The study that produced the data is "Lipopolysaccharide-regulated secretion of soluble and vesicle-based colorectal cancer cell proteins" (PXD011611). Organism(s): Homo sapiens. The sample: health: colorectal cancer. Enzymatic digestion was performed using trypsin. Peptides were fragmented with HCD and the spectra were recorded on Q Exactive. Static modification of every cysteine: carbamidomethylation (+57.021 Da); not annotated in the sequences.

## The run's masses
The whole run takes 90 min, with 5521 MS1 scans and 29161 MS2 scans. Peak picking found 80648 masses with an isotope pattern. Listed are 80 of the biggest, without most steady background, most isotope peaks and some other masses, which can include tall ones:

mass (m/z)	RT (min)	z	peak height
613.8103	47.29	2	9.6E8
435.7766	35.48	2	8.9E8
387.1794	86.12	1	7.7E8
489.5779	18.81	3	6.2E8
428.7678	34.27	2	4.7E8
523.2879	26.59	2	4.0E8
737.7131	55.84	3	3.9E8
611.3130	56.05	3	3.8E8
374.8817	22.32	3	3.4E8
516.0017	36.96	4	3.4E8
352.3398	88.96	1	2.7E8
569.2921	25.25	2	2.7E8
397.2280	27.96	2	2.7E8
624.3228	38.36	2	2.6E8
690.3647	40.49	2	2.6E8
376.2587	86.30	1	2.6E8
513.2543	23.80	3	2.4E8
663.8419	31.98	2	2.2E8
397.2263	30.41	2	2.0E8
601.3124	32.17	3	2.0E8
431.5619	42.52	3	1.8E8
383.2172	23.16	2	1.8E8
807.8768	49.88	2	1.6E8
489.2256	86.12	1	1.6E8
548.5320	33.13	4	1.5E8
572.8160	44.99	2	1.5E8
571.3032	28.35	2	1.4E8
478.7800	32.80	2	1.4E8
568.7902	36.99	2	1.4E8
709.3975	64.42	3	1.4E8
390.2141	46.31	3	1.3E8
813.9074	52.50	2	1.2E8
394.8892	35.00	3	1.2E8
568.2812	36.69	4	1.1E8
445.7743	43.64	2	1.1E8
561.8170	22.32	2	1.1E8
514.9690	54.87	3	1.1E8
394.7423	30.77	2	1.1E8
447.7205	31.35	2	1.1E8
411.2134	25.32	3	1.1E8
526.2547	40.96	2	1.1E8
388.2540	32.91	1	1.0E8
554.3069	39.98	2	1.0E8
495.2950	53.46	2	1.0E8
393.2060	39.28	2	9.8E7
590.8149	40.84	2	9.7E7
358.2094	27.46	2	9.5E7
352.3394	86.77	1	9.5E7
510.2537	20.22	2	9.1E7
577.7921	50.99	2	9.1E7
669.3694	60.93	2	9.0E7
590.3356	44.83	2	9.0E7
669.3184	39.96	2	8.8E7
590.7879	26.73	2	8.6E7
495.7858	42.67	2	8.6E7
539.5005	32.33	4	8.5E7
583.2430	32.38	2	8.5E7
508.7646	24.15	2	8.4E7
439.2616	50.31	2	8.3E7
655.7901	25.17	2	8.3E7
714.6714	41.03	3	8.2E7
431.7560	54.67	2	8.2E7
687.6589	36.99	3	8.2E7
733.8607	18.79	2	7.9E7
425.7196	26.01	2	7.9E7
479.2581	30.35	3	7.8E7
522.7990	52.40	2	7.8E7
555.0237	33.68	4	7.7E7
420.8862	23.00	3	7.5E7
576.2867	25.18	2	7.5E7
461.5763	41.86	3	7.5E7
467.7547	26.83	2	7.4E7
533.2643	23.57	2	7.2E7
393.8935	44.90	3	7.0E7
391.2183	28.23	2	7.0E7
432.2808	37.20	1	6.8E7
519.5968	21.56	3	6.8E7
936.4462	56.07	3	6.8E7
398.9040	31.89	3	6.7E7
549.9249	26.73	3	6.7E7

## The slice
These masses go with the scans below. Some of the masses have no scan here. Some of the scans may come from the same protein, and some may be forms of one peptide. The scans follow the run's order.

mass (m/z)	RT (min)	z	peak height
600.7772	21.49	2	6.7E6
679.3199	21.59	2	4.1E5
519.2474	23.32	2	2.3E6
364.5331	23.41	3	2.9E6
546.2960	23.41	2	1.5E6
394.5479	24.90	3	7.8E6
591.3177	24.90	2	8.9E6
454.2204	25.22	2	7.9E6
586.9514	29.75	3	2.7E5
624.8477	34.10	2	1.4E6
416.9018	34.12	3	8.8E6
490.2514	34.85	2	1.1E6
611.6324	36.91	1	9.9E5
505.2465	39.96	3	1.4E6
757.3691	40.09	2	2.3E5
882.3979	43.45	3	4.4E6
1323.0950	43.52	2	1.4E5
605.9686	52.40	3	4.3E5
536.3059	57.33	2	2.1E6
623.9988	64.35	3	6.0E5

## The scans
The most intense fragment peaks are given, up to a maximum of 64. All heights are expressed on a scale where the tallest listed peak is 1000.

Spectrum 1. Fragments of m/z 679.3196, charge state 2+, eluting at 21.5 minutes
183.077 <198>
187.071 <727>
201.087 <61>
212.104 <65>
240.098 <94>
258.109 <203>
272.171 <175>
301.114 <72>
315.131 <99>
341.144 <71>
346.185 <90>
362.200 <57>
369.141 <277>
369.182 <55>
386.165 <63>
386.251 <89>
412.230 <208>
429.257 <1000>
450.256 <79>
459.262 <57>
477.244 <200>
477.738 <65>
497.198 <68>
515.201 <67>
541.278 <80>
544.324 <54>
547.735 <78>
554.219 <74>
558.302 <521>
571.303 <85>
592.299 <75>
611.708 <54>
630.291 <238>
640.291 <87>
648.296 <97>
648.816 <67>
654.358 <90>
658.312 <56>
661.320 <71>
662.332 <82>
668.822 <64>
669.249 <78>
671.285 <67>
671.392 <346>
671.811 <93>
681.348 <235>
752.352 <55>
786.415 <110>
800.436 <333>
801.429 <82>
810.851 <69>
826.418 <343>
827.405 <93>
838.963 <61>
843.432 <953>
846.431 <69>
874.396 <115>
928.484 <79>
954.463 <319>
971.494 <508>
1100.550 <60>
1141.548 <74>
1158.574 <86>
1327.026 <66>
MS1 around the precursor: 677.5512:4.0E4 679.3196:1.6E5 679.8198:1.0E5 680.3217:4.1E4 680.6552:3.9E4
Peptide matches:
- EAGEQGDIEPR[+0.9840]R | 60%
- EAGEQGDIEPRR[+0.9840] | 25%
Same sequence; the site is what is uncertain.
Protein: Ras GTPase-activating protein-binding protein 1 (G3BP1, Q13283)
Assigned peaks (first sequence):
y3 429.26
y4 558.30
y5 671.39
y6 786.42
y7 843.43
y8 971.49
y9 1100.55
b2 201.09
b3 258.11
y3-NH3 412.23
y4-NH3 541.28
y5-NH3 654.36
y7-NH3 826.42
y8-NH3 954.46
y8-H2O^2 477.24
y8-NH3^2 477.74
b2-H2O 183.08
b3-H2O 240.10
b4-H2O 369.14
b5-H2O 497.20
b6-H2O 554.22
b7-H2O 669.25
int. GE 187.07
int. QGD 301.11
int. GEQ 315.13
int. AGEQ 386.17

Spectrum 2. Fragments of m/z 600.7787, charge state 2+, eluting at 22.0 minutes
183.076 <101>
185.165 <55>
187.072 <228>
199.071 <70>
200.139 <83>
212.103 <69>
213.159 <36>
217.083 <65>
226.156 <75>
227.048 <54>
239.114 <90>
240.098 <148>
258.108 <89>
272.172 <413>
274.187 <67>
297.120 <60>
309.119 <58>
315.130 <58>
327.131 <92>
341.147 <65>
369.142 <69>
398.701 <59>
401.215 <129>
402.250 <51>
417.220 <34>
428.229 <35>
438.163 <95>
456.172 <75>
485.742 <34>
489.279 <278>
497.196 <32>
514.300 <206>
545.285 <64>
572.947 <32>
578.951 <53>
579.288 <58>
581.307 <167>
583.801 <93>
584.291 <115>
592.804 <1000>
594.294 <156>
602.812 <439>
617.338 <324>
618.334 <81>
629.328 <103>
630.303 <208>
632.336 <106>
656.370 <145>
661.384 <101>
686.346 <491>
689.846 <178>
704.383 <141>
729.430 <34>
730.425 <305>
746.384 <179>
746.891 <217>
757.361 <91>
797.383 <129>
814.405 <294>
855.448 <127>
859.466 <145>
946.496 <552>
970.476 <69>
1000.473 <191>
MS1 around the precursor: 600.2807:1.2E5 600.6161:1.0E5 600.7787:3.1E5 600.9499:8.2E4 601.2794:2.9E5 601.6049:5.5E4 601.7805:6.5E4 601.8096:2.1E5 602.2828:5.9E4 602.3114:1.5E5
Peptide matches:
- EAGEQGDIEPR | 99%
Protein: Ras GTPase-activating protein-binding protein 1 (G3BP1, Q13283)
Assigned peaks:
y2 272.17
y3 401.22
y4 514.30
y5 629.33
y6 686.35
y7 814.41
y9 1000.47
b3 258.11
y7-NH3 797.38
y7-H2O^2 398.70
b2-H2O 183.08
b3-H2O 240.10
b4-H2O 369.14
b5-H2O 497.20
int. GEQ-H2O 297.12
int. GEQ 315.13

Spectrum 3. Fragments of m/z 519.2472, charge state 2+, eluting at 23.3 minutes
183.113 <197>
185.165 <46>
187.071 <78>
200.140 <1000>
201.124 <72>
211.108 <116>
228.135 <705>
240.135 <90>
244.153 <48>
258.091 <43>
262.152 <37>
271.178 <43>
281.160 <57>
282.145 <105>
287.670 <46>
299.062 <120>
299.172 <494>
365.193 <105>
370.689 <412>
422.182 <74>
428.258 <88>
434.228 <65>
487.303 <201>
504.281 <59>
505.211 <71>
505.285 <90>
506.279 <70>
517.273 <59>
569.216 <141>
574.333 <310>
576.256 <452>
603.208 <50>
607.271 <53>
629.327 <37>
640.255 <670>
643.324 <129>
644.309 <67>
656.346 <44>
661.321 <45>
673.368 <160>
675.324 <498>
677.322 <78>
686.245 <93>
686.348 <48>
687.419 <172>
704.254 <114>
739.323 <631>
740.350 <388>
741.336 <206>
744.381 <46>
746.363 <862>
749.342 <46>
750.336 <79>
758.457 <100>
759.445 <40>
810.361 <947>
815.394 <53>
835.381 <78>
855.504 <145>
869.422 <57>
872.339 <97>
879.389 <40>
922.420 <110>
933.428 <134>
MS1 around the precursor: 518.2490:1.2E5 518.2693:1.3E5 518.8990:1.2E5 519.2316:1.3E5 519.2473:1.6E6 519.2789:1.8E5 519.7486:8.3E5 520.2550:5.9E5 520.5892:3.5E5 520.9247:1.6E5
Peptide matches:
- NLAVAM[+15.9949]CSR | 99%
Protein: Proteasome assembly chaperone 4 (PSMG4, Q5JS54)
Assigned peaks:
y2 262.15
y3 422.18
y4 569.22
y5 640.26
y6 739.32
y7 810.36
b2 228.14
b3 299.17
y5-CH4SO 576.26
y6-CH4SO 675.32
y7-CH4SO 746.36
b2-NH3 211.11
b3-H2O 281.16
b3-NH3 282.15
a2 200.14
a3 271.18

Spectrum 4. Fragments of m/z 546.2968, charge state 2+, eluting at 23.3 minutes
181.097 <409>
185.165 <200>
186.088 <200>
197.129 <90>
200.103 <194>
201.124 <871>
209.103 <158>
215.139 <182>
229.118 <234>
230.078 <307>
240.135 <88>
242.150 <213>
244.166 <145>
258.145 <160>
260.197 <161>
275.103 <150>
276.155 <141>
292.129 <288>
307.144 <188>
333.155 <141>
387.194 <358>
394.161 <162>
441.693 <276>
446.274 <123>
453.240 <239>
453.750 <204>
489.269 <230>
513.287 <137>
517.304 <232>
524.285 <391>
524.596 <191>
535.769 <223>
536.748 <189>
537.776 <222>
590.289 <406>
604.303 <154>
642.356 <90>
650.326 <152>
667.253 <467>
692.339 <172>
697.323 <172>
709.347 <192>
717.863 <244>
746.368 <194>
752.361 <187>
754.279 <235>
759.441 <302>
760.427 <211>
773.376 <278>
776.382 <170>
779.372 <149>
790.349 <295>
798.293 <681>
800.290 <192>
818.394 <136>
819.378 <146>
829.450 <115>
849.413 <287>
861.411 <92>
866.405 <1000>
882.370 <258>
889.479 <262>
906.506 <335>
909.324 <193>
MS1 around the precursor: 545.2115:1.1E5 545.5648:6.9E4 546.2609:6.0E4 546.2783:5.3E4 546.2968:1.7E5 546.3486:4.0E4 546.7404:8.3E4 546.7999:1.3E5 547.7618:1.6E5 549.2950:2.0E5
Peptide matches:
- NAFNKLQEK | 95%
Protein: Interleukin-10 (IL10, P22301)
Assigned peaks:
y2 276.16
y4 517.30
y6 759.44
y7 906.51
y7^2 453.75
y8^2 489.27
b2 186.09
b3 333.16
y2-H2O 258.15
y3-NH3 387.19
y7-NH3 889.48
prec-NH3^2 537.78

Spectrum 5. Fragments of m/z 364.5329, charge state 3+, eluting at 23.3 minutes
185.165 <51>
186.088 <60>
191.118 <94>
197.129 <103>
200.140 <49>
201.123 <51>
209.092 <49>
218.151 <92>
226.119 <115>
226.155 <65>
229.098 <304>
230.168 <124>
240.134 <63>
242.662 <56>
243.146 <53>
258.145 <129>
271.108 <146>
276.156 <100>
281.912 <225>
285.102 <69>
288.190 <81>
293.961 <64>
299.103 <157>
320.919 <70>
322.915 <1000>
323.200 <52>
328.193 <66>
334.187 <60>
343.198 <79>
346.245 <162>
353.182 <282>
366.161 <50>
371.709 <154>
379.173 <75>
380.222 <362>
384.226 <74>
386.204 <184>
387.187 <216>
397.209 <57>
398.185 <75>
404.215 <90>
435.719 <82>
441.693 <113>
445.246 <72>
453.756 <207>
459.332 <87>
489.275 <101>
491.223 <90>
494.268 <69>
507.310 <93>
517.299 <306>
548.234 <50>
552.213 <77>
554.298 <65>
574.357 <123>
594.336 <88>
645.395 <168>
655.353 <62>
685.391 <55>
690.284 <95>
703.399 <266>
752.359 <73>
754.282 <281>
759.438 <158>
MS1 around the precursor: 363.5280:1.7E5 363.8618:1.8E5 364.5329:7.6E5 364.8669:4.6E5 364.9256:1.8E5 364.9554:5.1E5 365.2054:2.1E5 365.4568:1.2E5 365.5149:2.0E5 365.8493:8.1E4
Same neutral mass as scan 4, at another charge and at about the same time. The peaks in common include that scan's b2, y2, y4, y6, y7^2 and y8^2.
Peptide matches:
- NAFNKLQEK | 99%
Protein: Interleukin-10 (IL10, P22301)
Assigned peaks:
y2 276.16
y3 404.22
y4 517.30
y5 645.40
y5^2 323.20
y6 759.44
y6^2 380.22
y7^2 453.76
y8^2 489.28
b2 186.09
y2-H2O 258.15
y3-H2O 386.20
y3-NH3 387.19
y6-NH3^2 371.71
y7-NH3^2 445.25
Likely co-fragmented peptide: TPKGPSSVEDIKAK/4 at m/z 364.96, with y2 218.15, y3 346.25, b4 384.23, y4 459.33, y5 574.36, y6 703.40

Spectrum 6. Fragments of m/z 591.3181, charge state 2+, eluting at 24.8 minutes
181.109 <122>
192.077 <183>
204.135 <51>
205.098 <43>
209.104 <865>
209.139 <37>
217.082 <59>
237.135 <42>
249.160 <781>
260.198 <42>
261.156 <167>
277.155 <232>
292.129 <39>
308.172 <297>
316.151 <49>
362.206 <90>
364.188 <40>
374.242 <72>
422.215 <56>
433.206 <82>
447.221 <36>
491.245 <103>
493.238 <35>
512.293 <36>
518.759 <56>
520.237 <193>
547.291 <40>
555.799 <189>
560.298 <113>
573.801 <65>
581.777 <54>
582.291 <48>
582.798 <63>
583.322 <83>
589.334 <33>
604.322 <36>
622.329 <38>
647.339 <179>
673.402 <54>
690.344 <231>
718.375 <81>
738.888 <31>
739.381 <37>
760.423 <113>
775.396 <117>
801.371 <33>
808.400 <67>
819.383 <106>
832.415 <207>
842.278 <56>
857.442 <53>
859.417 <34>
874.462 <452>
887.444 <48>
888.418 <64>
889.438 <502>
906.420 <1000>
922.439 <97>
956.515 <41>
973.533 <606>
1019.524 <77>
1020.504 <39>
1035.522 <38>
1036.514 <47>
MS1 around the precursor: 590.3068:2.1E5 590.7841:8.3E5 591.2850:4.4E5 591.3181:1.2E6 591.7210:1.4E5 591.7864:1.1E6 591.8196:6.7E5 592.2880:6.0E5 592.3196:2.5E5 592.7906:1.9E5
Peptide matches:
- AHVNSLGENLK | 99%
Protein: Interleukin-10 (IL10, P22301)
Assigned peaks:
y2 260.20
y3 374.24
y7 760.42
y8 874.46
y9 973.53
y10^2 555.80
b2 209.10
b3 308.17
b4 422.22
b6 622.33
b8 808.40
b9 922.44
b10 1035.52
y8-NH3 857.44
y9-NH3 956.52
y10-NH3^2 547.29
b6-H2O 604.32
a2 181.11
prec-NH3^2 582.80
Likely co-fragmented peptide: YLSEVASGDNK/2 at m/z 591.79, with y2 261.16, b2 277.16, b3 364.19, y4 433.21, y5 520.24, y7 690.34, y8 819.38, y9 906.42

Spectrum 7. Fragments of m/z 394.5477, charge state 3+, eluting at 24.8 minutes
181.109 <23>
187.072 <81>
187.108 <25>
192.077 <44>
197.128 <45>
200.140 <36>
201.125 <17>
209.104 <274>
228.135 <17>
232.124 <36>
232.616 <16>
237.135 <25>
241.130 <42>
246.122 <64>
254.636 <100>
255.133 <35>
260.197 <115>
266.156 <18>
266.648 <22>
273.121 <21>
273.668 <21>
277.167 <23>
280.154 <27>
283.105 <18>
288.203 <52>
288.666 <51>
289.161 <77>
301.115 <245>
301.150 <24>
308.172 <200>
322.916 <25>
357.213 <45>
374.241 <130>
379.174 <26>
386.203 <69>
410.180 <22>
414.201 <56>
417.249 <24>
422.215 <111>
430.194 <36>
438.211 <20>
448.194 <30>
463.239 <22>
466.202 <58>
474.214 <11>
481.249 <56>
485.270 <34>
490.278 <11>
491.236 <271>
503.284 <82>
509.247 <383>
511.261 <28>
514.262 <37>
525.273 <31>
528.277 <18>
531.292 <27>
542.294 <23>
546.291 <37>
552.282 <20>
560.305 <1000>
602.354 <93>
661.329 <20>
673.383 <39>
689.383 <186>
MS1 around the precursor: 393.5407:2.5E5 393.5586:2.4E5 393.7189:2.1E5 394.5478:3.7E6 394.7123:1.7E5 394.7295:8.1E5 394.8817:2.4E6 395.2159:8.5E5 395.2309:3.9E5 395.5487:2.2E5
The same neutral mass as scan 6, in a different charge state and at about the same time. Recurring here: that scan's b2, b3, b4, y2 and y3.
Peptide matches:
- AHVNSLGENLK | 99%
Protein: Interleukin-10 (IL10, P22301)
Assigned peaks:
y2 260.20
y3 374.24
y4 503.28
y5 560.31
y6 673.38
b2 209.10
b3 308.17
b4 422.22
b5 509.25
y3-NH3 357.21
y4-H2O 485.27
y5-H2O 542.29
b5-H2O 491.24
b5-H2O^2 246.12
a2 181.11
a5 481.25
int. GE 187.07
int. NL-CO 200.14
int. SL 201.13
int. NL 228.14
int. HV 237.14
int. GEN-H2O 283.11
int. GEN 301.12
int. VNS 301.15
int. LGEN 414.20
int. HVNS 438.21

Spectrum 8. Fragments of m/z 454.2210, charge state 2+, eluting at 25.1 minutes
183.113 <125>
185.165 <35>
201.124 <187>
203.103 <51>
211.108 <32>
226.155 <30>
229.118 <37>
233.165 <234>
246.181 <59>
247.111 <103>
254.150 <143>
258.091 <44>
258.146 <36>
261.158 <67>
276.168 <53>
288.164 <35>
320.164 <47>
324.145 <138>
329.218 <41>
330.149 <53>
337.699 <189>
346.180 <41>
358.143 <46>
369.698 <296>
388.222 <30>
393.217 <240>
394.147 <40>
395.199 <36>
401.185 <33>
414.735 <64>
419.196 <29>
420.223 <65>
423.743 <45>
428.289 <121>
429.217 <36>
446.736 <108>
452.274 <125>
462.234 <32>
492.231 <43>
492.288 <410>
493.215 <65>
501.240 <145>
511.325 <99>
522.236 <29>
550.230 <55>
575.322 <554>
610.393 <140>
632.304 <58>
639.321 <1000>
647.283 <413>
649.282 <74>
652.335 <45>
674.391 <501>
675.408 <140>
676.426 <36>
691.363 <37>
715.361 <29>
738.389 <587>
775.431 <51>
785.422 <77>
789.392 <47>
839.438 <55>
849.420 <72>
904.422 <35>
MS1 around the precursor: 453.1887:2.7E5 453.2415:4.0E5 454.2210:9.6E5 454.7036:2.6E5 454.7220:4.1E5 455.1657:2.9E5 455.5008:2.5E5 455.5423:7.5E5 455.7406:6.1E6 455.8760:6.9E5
Peptide matches:
- FLPCENK | 90%
Protein: Interleukin-10 (IL10, P22301)
Assigned peaks:
y4 550.23
y5^2 324.15
b2 261.16
b5 647.28
a2 233.17

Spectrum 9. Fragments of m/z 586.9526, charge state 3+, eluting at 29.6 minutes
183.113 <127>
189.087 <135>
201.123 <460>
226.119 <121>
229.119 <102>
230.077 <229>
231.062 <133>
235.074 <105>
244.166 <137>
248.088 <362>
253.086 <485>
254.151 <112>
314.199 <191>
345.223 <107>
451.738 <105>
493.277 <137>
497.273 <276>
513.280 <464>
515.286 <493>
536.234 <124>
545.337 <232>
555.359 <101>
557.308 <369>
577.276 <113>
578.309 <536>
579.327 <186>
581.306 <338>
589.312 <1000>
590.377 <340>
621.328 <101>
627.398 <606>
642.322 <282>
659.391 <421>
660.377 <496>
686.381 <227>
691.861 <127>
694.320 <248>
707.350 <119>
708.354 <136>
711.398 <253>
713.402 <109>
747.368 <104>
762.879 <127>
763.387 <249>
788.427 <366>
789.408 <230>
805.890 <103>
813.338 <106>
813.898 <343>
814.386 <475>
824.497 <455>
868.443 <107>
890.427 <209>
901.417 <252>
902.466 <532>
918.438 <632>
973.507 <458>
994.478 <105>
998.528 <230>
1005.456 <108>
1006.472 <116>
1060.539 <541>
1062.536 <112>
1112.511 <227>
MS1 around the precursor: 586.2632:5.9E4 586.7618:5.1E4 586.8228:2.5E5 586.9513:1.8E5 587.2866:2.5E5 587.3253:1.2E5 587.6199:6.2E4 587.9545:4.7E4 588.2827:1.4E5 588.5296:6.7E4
Peptide matches:
- KLDGTPVIKGDEEEDN | 90%
Protein: Dynein axonemal light chain 1 (DNAL1, Q4LDG9)
Assigned peaks:
y2 248.09
b5 515.29
b7 711.40
b8 824.50
b13^2 691.86
b15^2 813.90
y2-H2O 230.08
y2-NH3 231.06
b5-H2O 497.27
b14-H2O^2 747.37

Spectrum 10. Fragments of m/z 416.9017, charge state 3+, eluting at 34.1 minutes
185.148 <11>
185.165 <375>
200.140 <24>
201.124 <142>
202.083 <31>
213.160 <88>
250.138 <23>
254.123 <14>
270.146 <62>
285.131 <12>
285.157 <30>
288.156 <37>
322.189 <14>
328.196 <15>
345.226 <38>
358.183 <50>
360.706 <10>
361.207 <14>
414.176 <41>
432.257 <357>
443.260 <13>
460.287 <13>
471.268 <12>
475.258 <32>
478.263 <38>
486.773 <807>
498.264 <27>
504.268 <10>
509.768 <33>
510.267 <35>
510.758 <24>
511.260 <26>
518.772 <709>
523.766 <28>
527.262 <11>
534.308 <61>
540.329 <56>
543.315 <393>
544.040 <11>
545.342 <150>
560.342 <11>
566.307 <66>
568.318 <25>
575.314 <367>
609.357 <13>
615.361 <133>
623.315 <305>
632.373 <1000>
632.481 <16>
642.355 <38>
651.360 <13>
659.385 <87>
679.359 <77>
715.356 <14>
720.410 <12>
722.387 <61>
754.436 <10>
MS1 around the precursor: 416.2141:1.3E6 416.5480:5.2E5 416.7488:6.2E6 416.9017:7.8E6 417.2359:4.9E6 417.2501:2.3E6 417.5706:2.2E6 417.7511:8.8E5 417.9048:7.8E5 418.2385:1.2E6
Peptide matches:
- VLSNRPIM[+15.9949]FR | 99%
Protein: Ras GTPase-activating protein-binding protein 1 (G3BP1, Q13283)
Assigned peaks:
y2 322.19
y5 679.36
y7^2 475.26
y8^2 518.77
y9^2 575.31
b2 213.16
y5-CH4SO 615.36
y7-CH4SO^2 443.26
y8-CH4SO^2 486.77
y8-H2O^2 509.77
y9-CH4SO^2 543.32
y9-H2O^2 566.31
a2 185.17
int. SNR 358.18
int. LSNR 471.27
y8-H2O^2 iso1 510.27

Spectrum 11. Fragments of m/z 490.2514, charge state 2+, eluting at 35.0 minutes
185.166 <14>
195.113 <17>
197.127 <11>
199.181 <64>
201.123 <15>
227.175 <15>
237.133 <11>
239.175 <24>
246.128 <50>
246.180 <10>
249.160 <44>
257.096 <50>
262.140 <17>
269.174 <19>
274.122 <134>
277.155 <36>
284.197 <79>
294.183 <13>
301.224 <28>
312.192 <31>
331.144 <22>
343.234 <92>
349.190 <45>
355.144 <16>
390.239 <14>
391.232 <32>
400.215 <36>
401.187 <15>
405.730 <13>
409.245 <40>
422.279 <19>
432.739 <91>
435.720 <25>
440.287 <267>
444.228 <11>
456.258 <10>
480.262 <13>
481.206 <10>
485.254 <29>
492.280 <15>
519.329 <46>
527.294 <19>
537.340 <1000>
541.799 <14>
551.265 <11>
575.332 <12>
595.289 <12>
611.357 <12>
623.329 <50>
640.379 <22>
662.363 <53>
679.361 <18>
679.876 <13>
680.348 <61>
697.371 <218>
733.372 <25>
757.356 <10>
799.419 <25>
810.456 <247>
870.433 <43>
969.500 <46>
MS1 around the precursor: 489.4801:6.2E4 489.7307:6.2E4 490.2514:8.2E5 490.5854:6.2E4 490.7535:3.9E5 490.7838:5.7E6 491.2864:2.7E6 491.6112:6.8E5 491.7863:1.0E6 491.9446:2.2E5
Peptide matches:
- DLRDAFSR | 55%
Protein: Interleukin-10 (IL10, P22301), if the peptide is right
Assigned peaks:
y4 480.26
y5 595.29
y7^2 432.74
y6-H2O 733.37
a2 201.12
Likely co-fragmented peptide: AVLCPPPVK/2 at m/z 490.78, with y2 246.18, b3 284.20, y3 343.23, y4 440.29, b4 444.23, y5 537.34, y6 697.37, y7 810.46

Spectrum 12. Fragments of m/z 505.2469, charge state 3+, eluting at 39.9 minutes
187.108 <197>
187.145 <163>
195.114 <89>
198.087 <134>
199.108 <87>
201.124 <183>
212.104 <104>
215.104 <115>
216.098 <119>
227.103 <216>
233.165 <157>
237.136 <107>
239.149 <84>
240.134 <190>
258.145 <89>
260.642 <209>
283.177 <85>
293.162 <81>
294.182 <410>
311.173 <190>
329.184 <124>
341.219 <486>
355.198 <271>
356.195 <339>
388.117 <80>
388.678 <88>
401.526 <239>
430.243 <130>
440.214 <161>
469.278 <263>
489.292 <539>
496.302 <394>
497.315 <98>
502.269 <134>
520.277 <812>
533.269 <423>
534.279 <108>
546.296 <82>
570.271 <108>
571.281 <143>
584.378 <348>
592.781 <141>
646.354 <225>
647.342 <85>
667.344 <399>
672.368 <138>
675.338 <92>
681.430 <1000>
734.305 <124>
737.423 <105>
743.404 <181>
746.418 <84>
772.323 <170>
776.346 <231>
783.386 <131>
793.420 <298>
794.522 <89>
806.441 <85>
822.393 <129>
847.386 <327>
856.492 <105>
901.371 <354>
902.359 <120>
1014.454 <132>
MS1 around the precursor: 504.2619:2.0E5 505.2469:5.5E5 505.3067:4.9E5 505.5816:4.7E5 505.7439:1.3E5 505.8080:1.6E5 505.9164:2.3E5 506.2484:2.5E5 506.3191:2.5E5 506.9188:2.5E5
Peptide matches:
- IKEEM[+15.9949]EAFPEKF | 90%
Protein: Proteasome assembly chaperone 4 (PSMG4, Q5JS54)
Assigned peaks:
y2 294.18
y4 520.28
y4^2 260.64
y5 667.34
y8 1014.45
b6 776.35
b6^2 388.68
b7 847.39
y4-H2O 502.27
b7-CH4SO 783.39
int. PEK 355.20

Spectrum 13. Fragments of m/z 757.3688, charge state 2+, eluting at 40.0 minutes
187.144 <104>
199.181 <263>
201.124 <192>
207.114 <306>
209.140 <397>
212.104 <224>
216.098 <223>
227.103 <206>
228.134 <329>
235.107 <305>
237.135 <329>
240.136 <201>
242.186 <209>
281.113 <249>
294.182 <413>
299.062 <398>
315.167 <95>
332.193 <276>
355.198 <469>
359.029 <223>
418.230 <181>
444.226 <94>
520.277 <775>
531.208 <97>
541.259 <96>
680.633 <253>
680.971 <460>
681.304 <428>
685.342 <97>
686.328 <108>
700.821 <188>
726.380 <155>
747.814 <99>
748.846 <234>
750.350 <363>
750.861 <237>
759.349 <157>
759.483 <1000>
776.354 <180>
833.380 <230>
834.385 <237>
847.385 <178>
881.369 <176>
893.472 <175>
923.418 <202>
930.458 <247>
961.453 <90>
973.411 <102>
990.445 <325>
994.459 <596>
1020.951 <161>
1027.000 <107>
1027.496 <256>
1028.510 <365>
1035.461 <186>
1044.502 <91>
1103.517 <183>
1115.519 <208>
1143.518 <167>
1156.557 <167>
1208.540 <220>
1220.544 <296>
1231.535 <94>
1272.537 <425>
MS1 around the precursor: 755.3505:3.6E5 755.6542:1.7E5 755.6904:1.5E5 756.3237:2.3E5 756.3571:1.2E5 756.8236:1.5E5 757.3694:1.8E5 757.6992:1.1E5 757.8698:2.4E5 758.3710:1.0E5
The same neutral mass as scan 12, in a different charge state and at about the same time. Shared peaks include that scan's b6, b7, y2 and y4.
Peptide matches:
- IKEEM[+15.9949]EAFPEKF | 99%
Protein: Proteasome assembly chaperone 4 (PSMG4, Q5JS54)
Assigned peaks:
y2 294.18
y4 520.28
y9 1143.52
y10 1272.54
y11^2 700.82
b2 242.19
b6 776.35
b7 847.39
b8 994.46
b10 1220.54
y10-CH4SO 1208.54
b8-CH4SO 930.46
b10-CH4SO 1156.56
prec-NH3^2 748.85
int. PEK 355.20

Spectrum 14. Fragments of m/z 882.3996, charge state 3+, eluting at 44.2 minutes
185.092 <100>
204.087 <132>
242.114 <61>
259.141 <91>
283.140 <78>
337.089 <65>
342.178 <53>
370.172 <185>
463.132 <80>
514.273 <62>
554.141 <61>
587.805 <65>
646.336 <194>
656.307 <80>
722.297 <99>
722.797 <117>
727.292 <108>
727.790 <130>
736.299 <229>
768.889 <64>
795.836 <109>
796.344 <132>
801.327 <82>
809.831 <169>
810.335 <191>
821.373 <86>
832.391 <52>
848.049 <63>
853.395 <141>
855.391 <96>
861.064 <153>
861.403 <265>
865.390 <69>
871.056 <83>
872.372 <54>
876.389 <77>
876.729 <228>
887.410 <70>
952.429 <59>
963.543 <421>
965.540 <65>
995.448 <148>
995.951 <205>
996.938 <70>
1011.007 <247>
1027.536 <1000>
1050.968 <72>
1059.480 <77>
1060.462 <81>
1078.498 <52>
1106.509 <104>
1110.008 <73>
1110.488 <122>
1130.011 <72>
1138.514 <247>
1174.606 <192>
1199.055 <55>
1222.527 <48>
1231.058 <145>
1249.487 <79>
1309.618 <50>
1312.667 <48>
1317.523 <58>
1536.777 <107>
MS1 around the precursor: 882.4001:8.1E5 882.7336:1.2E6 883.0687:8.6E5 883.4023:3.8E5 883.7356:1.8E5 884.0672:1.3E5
Peptide matches:
- SPGQGTQSENSCTHFPGNLPNM[+15.9949]LR | 85%
Protein: Interleukin-10 (IL10, P22301)
Assigned peaks:
y5 646.34
y9 1027.54
y9^2 514.27
y10 1174.61
y10^2 587.81
y15^2 887.41
y17^2 995.45
y18^2 1059.48
y19^2 1110.01
y20^2 1138.51
y22^2 1231.06
y23^3 853.40
b2 185.09
b3 242.11
b4 370.17
b7 656.31
b9 872.37
b14^2 736.30
b15^2 809.83
y9-CH4SO 963.54
y18-NH3^2 1050.97
y20-CH4SO^2 1106.51
y20-NH3^2 1130.01
y22-CH4SO^2 1199.06
y22-NH3^2 1222.53
b14-H2O^2 727.29
b14-NH3^2 727.79
b15-NH3^2 801.33
a4 342.18
prec-CH4SO^3 861.06
prec-H2O^3 876.39
prec-NH3^3 876.73
int. PGQ 283.14
b15^2 iso1 810.34
prec-CH4SO^3 iso1 861.40
y17^2 iso1 995.95

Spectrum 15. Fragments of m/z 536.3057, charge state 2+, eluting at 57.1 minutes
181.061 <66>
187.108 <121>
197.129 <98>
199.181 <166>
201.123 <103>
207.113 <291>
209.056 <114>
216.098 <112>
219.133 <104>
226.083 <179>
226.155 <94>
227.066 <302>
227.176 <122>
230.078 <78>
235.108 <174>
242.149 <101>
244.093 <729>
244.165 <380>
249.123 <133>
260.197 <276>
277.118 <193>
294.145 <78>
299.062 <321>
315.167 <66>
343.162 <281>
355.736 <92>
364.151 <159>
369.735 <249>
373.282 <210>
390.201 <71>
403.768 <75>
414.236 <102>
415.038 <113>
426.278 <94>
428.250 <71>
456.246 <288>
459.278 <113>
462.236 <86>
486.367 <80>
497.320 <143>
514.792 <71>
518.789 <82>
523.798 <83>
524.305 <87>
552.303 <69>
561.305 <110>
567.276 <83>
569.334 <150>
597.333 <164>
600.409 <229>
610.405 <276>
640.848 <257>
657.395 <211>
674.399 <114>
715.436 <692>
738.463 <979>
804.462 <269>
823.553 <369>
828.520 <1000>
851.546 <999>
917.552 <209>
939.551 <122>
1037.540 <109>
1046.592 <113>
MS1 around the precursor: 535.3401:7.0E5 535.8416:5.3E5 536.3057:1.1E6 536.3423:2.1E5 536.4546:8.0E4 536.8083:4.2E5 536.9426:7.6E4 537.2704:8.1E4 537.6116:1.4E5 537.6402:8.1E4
Peptide matches:
- DQLDNLLLK | 99%
Protein: Interleukin-10 (IL10, P22301)
Assigned peaks:
y2 260.20
y3 373.28
y4 486.37
y5 600.41
y6 715.44
y7 828.52
b2 244.09
y8-NH3 939.55
b2-H2O 226.08
b2-NH3 227.07
a2 216.10
int. LDN 343.16
int. LDNL 456.25

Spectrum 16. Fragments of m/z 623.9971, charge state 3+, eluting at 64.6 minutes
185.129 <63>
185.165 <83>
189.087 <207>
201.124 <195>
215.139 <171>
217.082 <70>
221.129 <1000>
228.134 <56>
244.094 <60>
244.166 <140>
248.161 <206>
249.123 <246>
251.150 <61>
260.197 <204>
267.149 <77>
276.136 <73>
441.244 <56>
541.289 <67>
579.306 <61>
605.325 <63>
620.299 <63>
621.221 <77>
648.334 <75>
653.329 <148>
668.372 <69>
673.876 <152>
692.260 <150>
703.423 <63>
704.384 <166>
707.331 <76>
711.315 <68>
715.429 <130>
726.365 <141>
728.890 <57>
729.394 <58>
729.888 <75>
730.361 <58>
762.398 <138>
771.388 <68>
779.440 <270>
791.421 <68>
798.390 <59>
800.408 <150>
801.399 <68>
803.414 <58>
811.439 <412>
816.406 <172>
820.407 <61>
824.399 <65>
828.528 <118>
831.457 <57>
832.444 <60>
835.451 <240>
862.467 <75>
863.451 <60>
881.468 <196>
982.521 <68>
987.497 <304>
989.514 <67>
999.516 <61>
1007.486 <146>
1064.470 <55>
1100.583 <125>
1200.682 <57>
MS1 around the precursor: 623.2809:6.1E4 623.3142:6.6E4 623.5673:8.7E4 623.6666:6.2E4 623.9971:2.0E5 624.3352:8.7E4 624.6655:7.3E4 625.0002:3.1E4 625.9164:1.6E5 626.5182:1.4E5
Relative to scan 15, this peptide measures about 798.37 Da heavier. The peaks in common include scan 15's y2, y6 and y7.
Peptide matches:
- TFFQM[+15.9949]KDQLDNLLLK | 90%
Protein: Interleukin-10 (IL10, P22301)
Assigned peaks:
y2 260.20
y6 715.43
y7 828.53
y11^2 673.88
y13^2 811.44
b2 249.12
y12-H2O^2 728.89
y12-NH3^2 729.39
y13-CH4SO^2 779.44
a2 221.13

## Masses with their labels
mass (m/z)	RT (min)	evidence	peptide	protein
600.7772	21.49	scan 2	EAGEQGDIEPR	G3BP1
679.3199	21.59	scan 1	EAGEQGDIEPR[+0.9840]R (site uncertain)	G3BP1
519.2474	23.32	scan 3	NLAVAM[+15.9949]CSR	PSMG4
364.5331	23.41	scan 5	NAFNKLQEK	IL10
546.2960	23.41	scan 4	NAFNKLQEK	IL10
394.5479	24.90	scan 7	AHVNSLGENLK	IL10
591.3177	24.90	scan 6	AHVNSLGENLK	IL10
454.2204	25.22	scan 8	FLPCENK	IL10
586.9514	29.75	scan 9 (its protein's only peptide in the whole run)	KLDGTPVIKGDEEEDN	DNAL1 (rests on one peptide)
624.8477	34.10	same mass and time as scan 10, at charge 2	VLSNRPIM[+15.9949]FR	G3BP1
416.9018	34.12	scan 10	VLSNRPIM[+15.9949]FR	G3BP1
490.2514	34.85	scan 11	DLRDAFSR (uncertain)	IL10, if the peptide is right
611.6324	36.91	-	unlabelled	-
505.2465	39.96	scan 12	IKEEM[+15.9949]EAFPEKF	PSMG4
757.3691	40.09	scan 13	IKEEM[+15.9949]EAFPEKF	PSMG4
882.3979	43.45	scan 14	SPGQGTQSENSCTHFPGNLPNM[+15.9949]LR	IL10
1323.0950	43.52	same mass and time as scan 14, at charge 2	SPGQGTQSENSCTHFPGNLPNM[+15.9949]LR	IL10
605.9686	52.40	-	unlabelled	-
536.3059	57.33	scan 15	DQLDNLLLK	IL10
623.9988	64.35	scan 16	TFFQM[+15.9949]KDQLDNLLLK	IL10

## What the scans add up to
- Scans 1, 2 and 10: 3 peptides of Ras GTPase-activating protein-binding protein 1 (G3BP1, Q13283). These scans cover residues 321-332 and 394-403 of its 466 residues.
- Scans 3, 12 and 13: 2 peptides of Proteasome assembly chaperone 4 (PSMG4, Q5JS54). These scans cover residues 49-57 and 112-123 of its 123 residues.
- Scans 4, 5, 6, 7, 8, 14, 15 and 16: 6 peptides of Interleukin-10 (IL10, P22301). These scans cover residues 19-42, 53-67, 107-117, 129-135 and 144-152 of its 178 residues. Scan 11 may belong here too.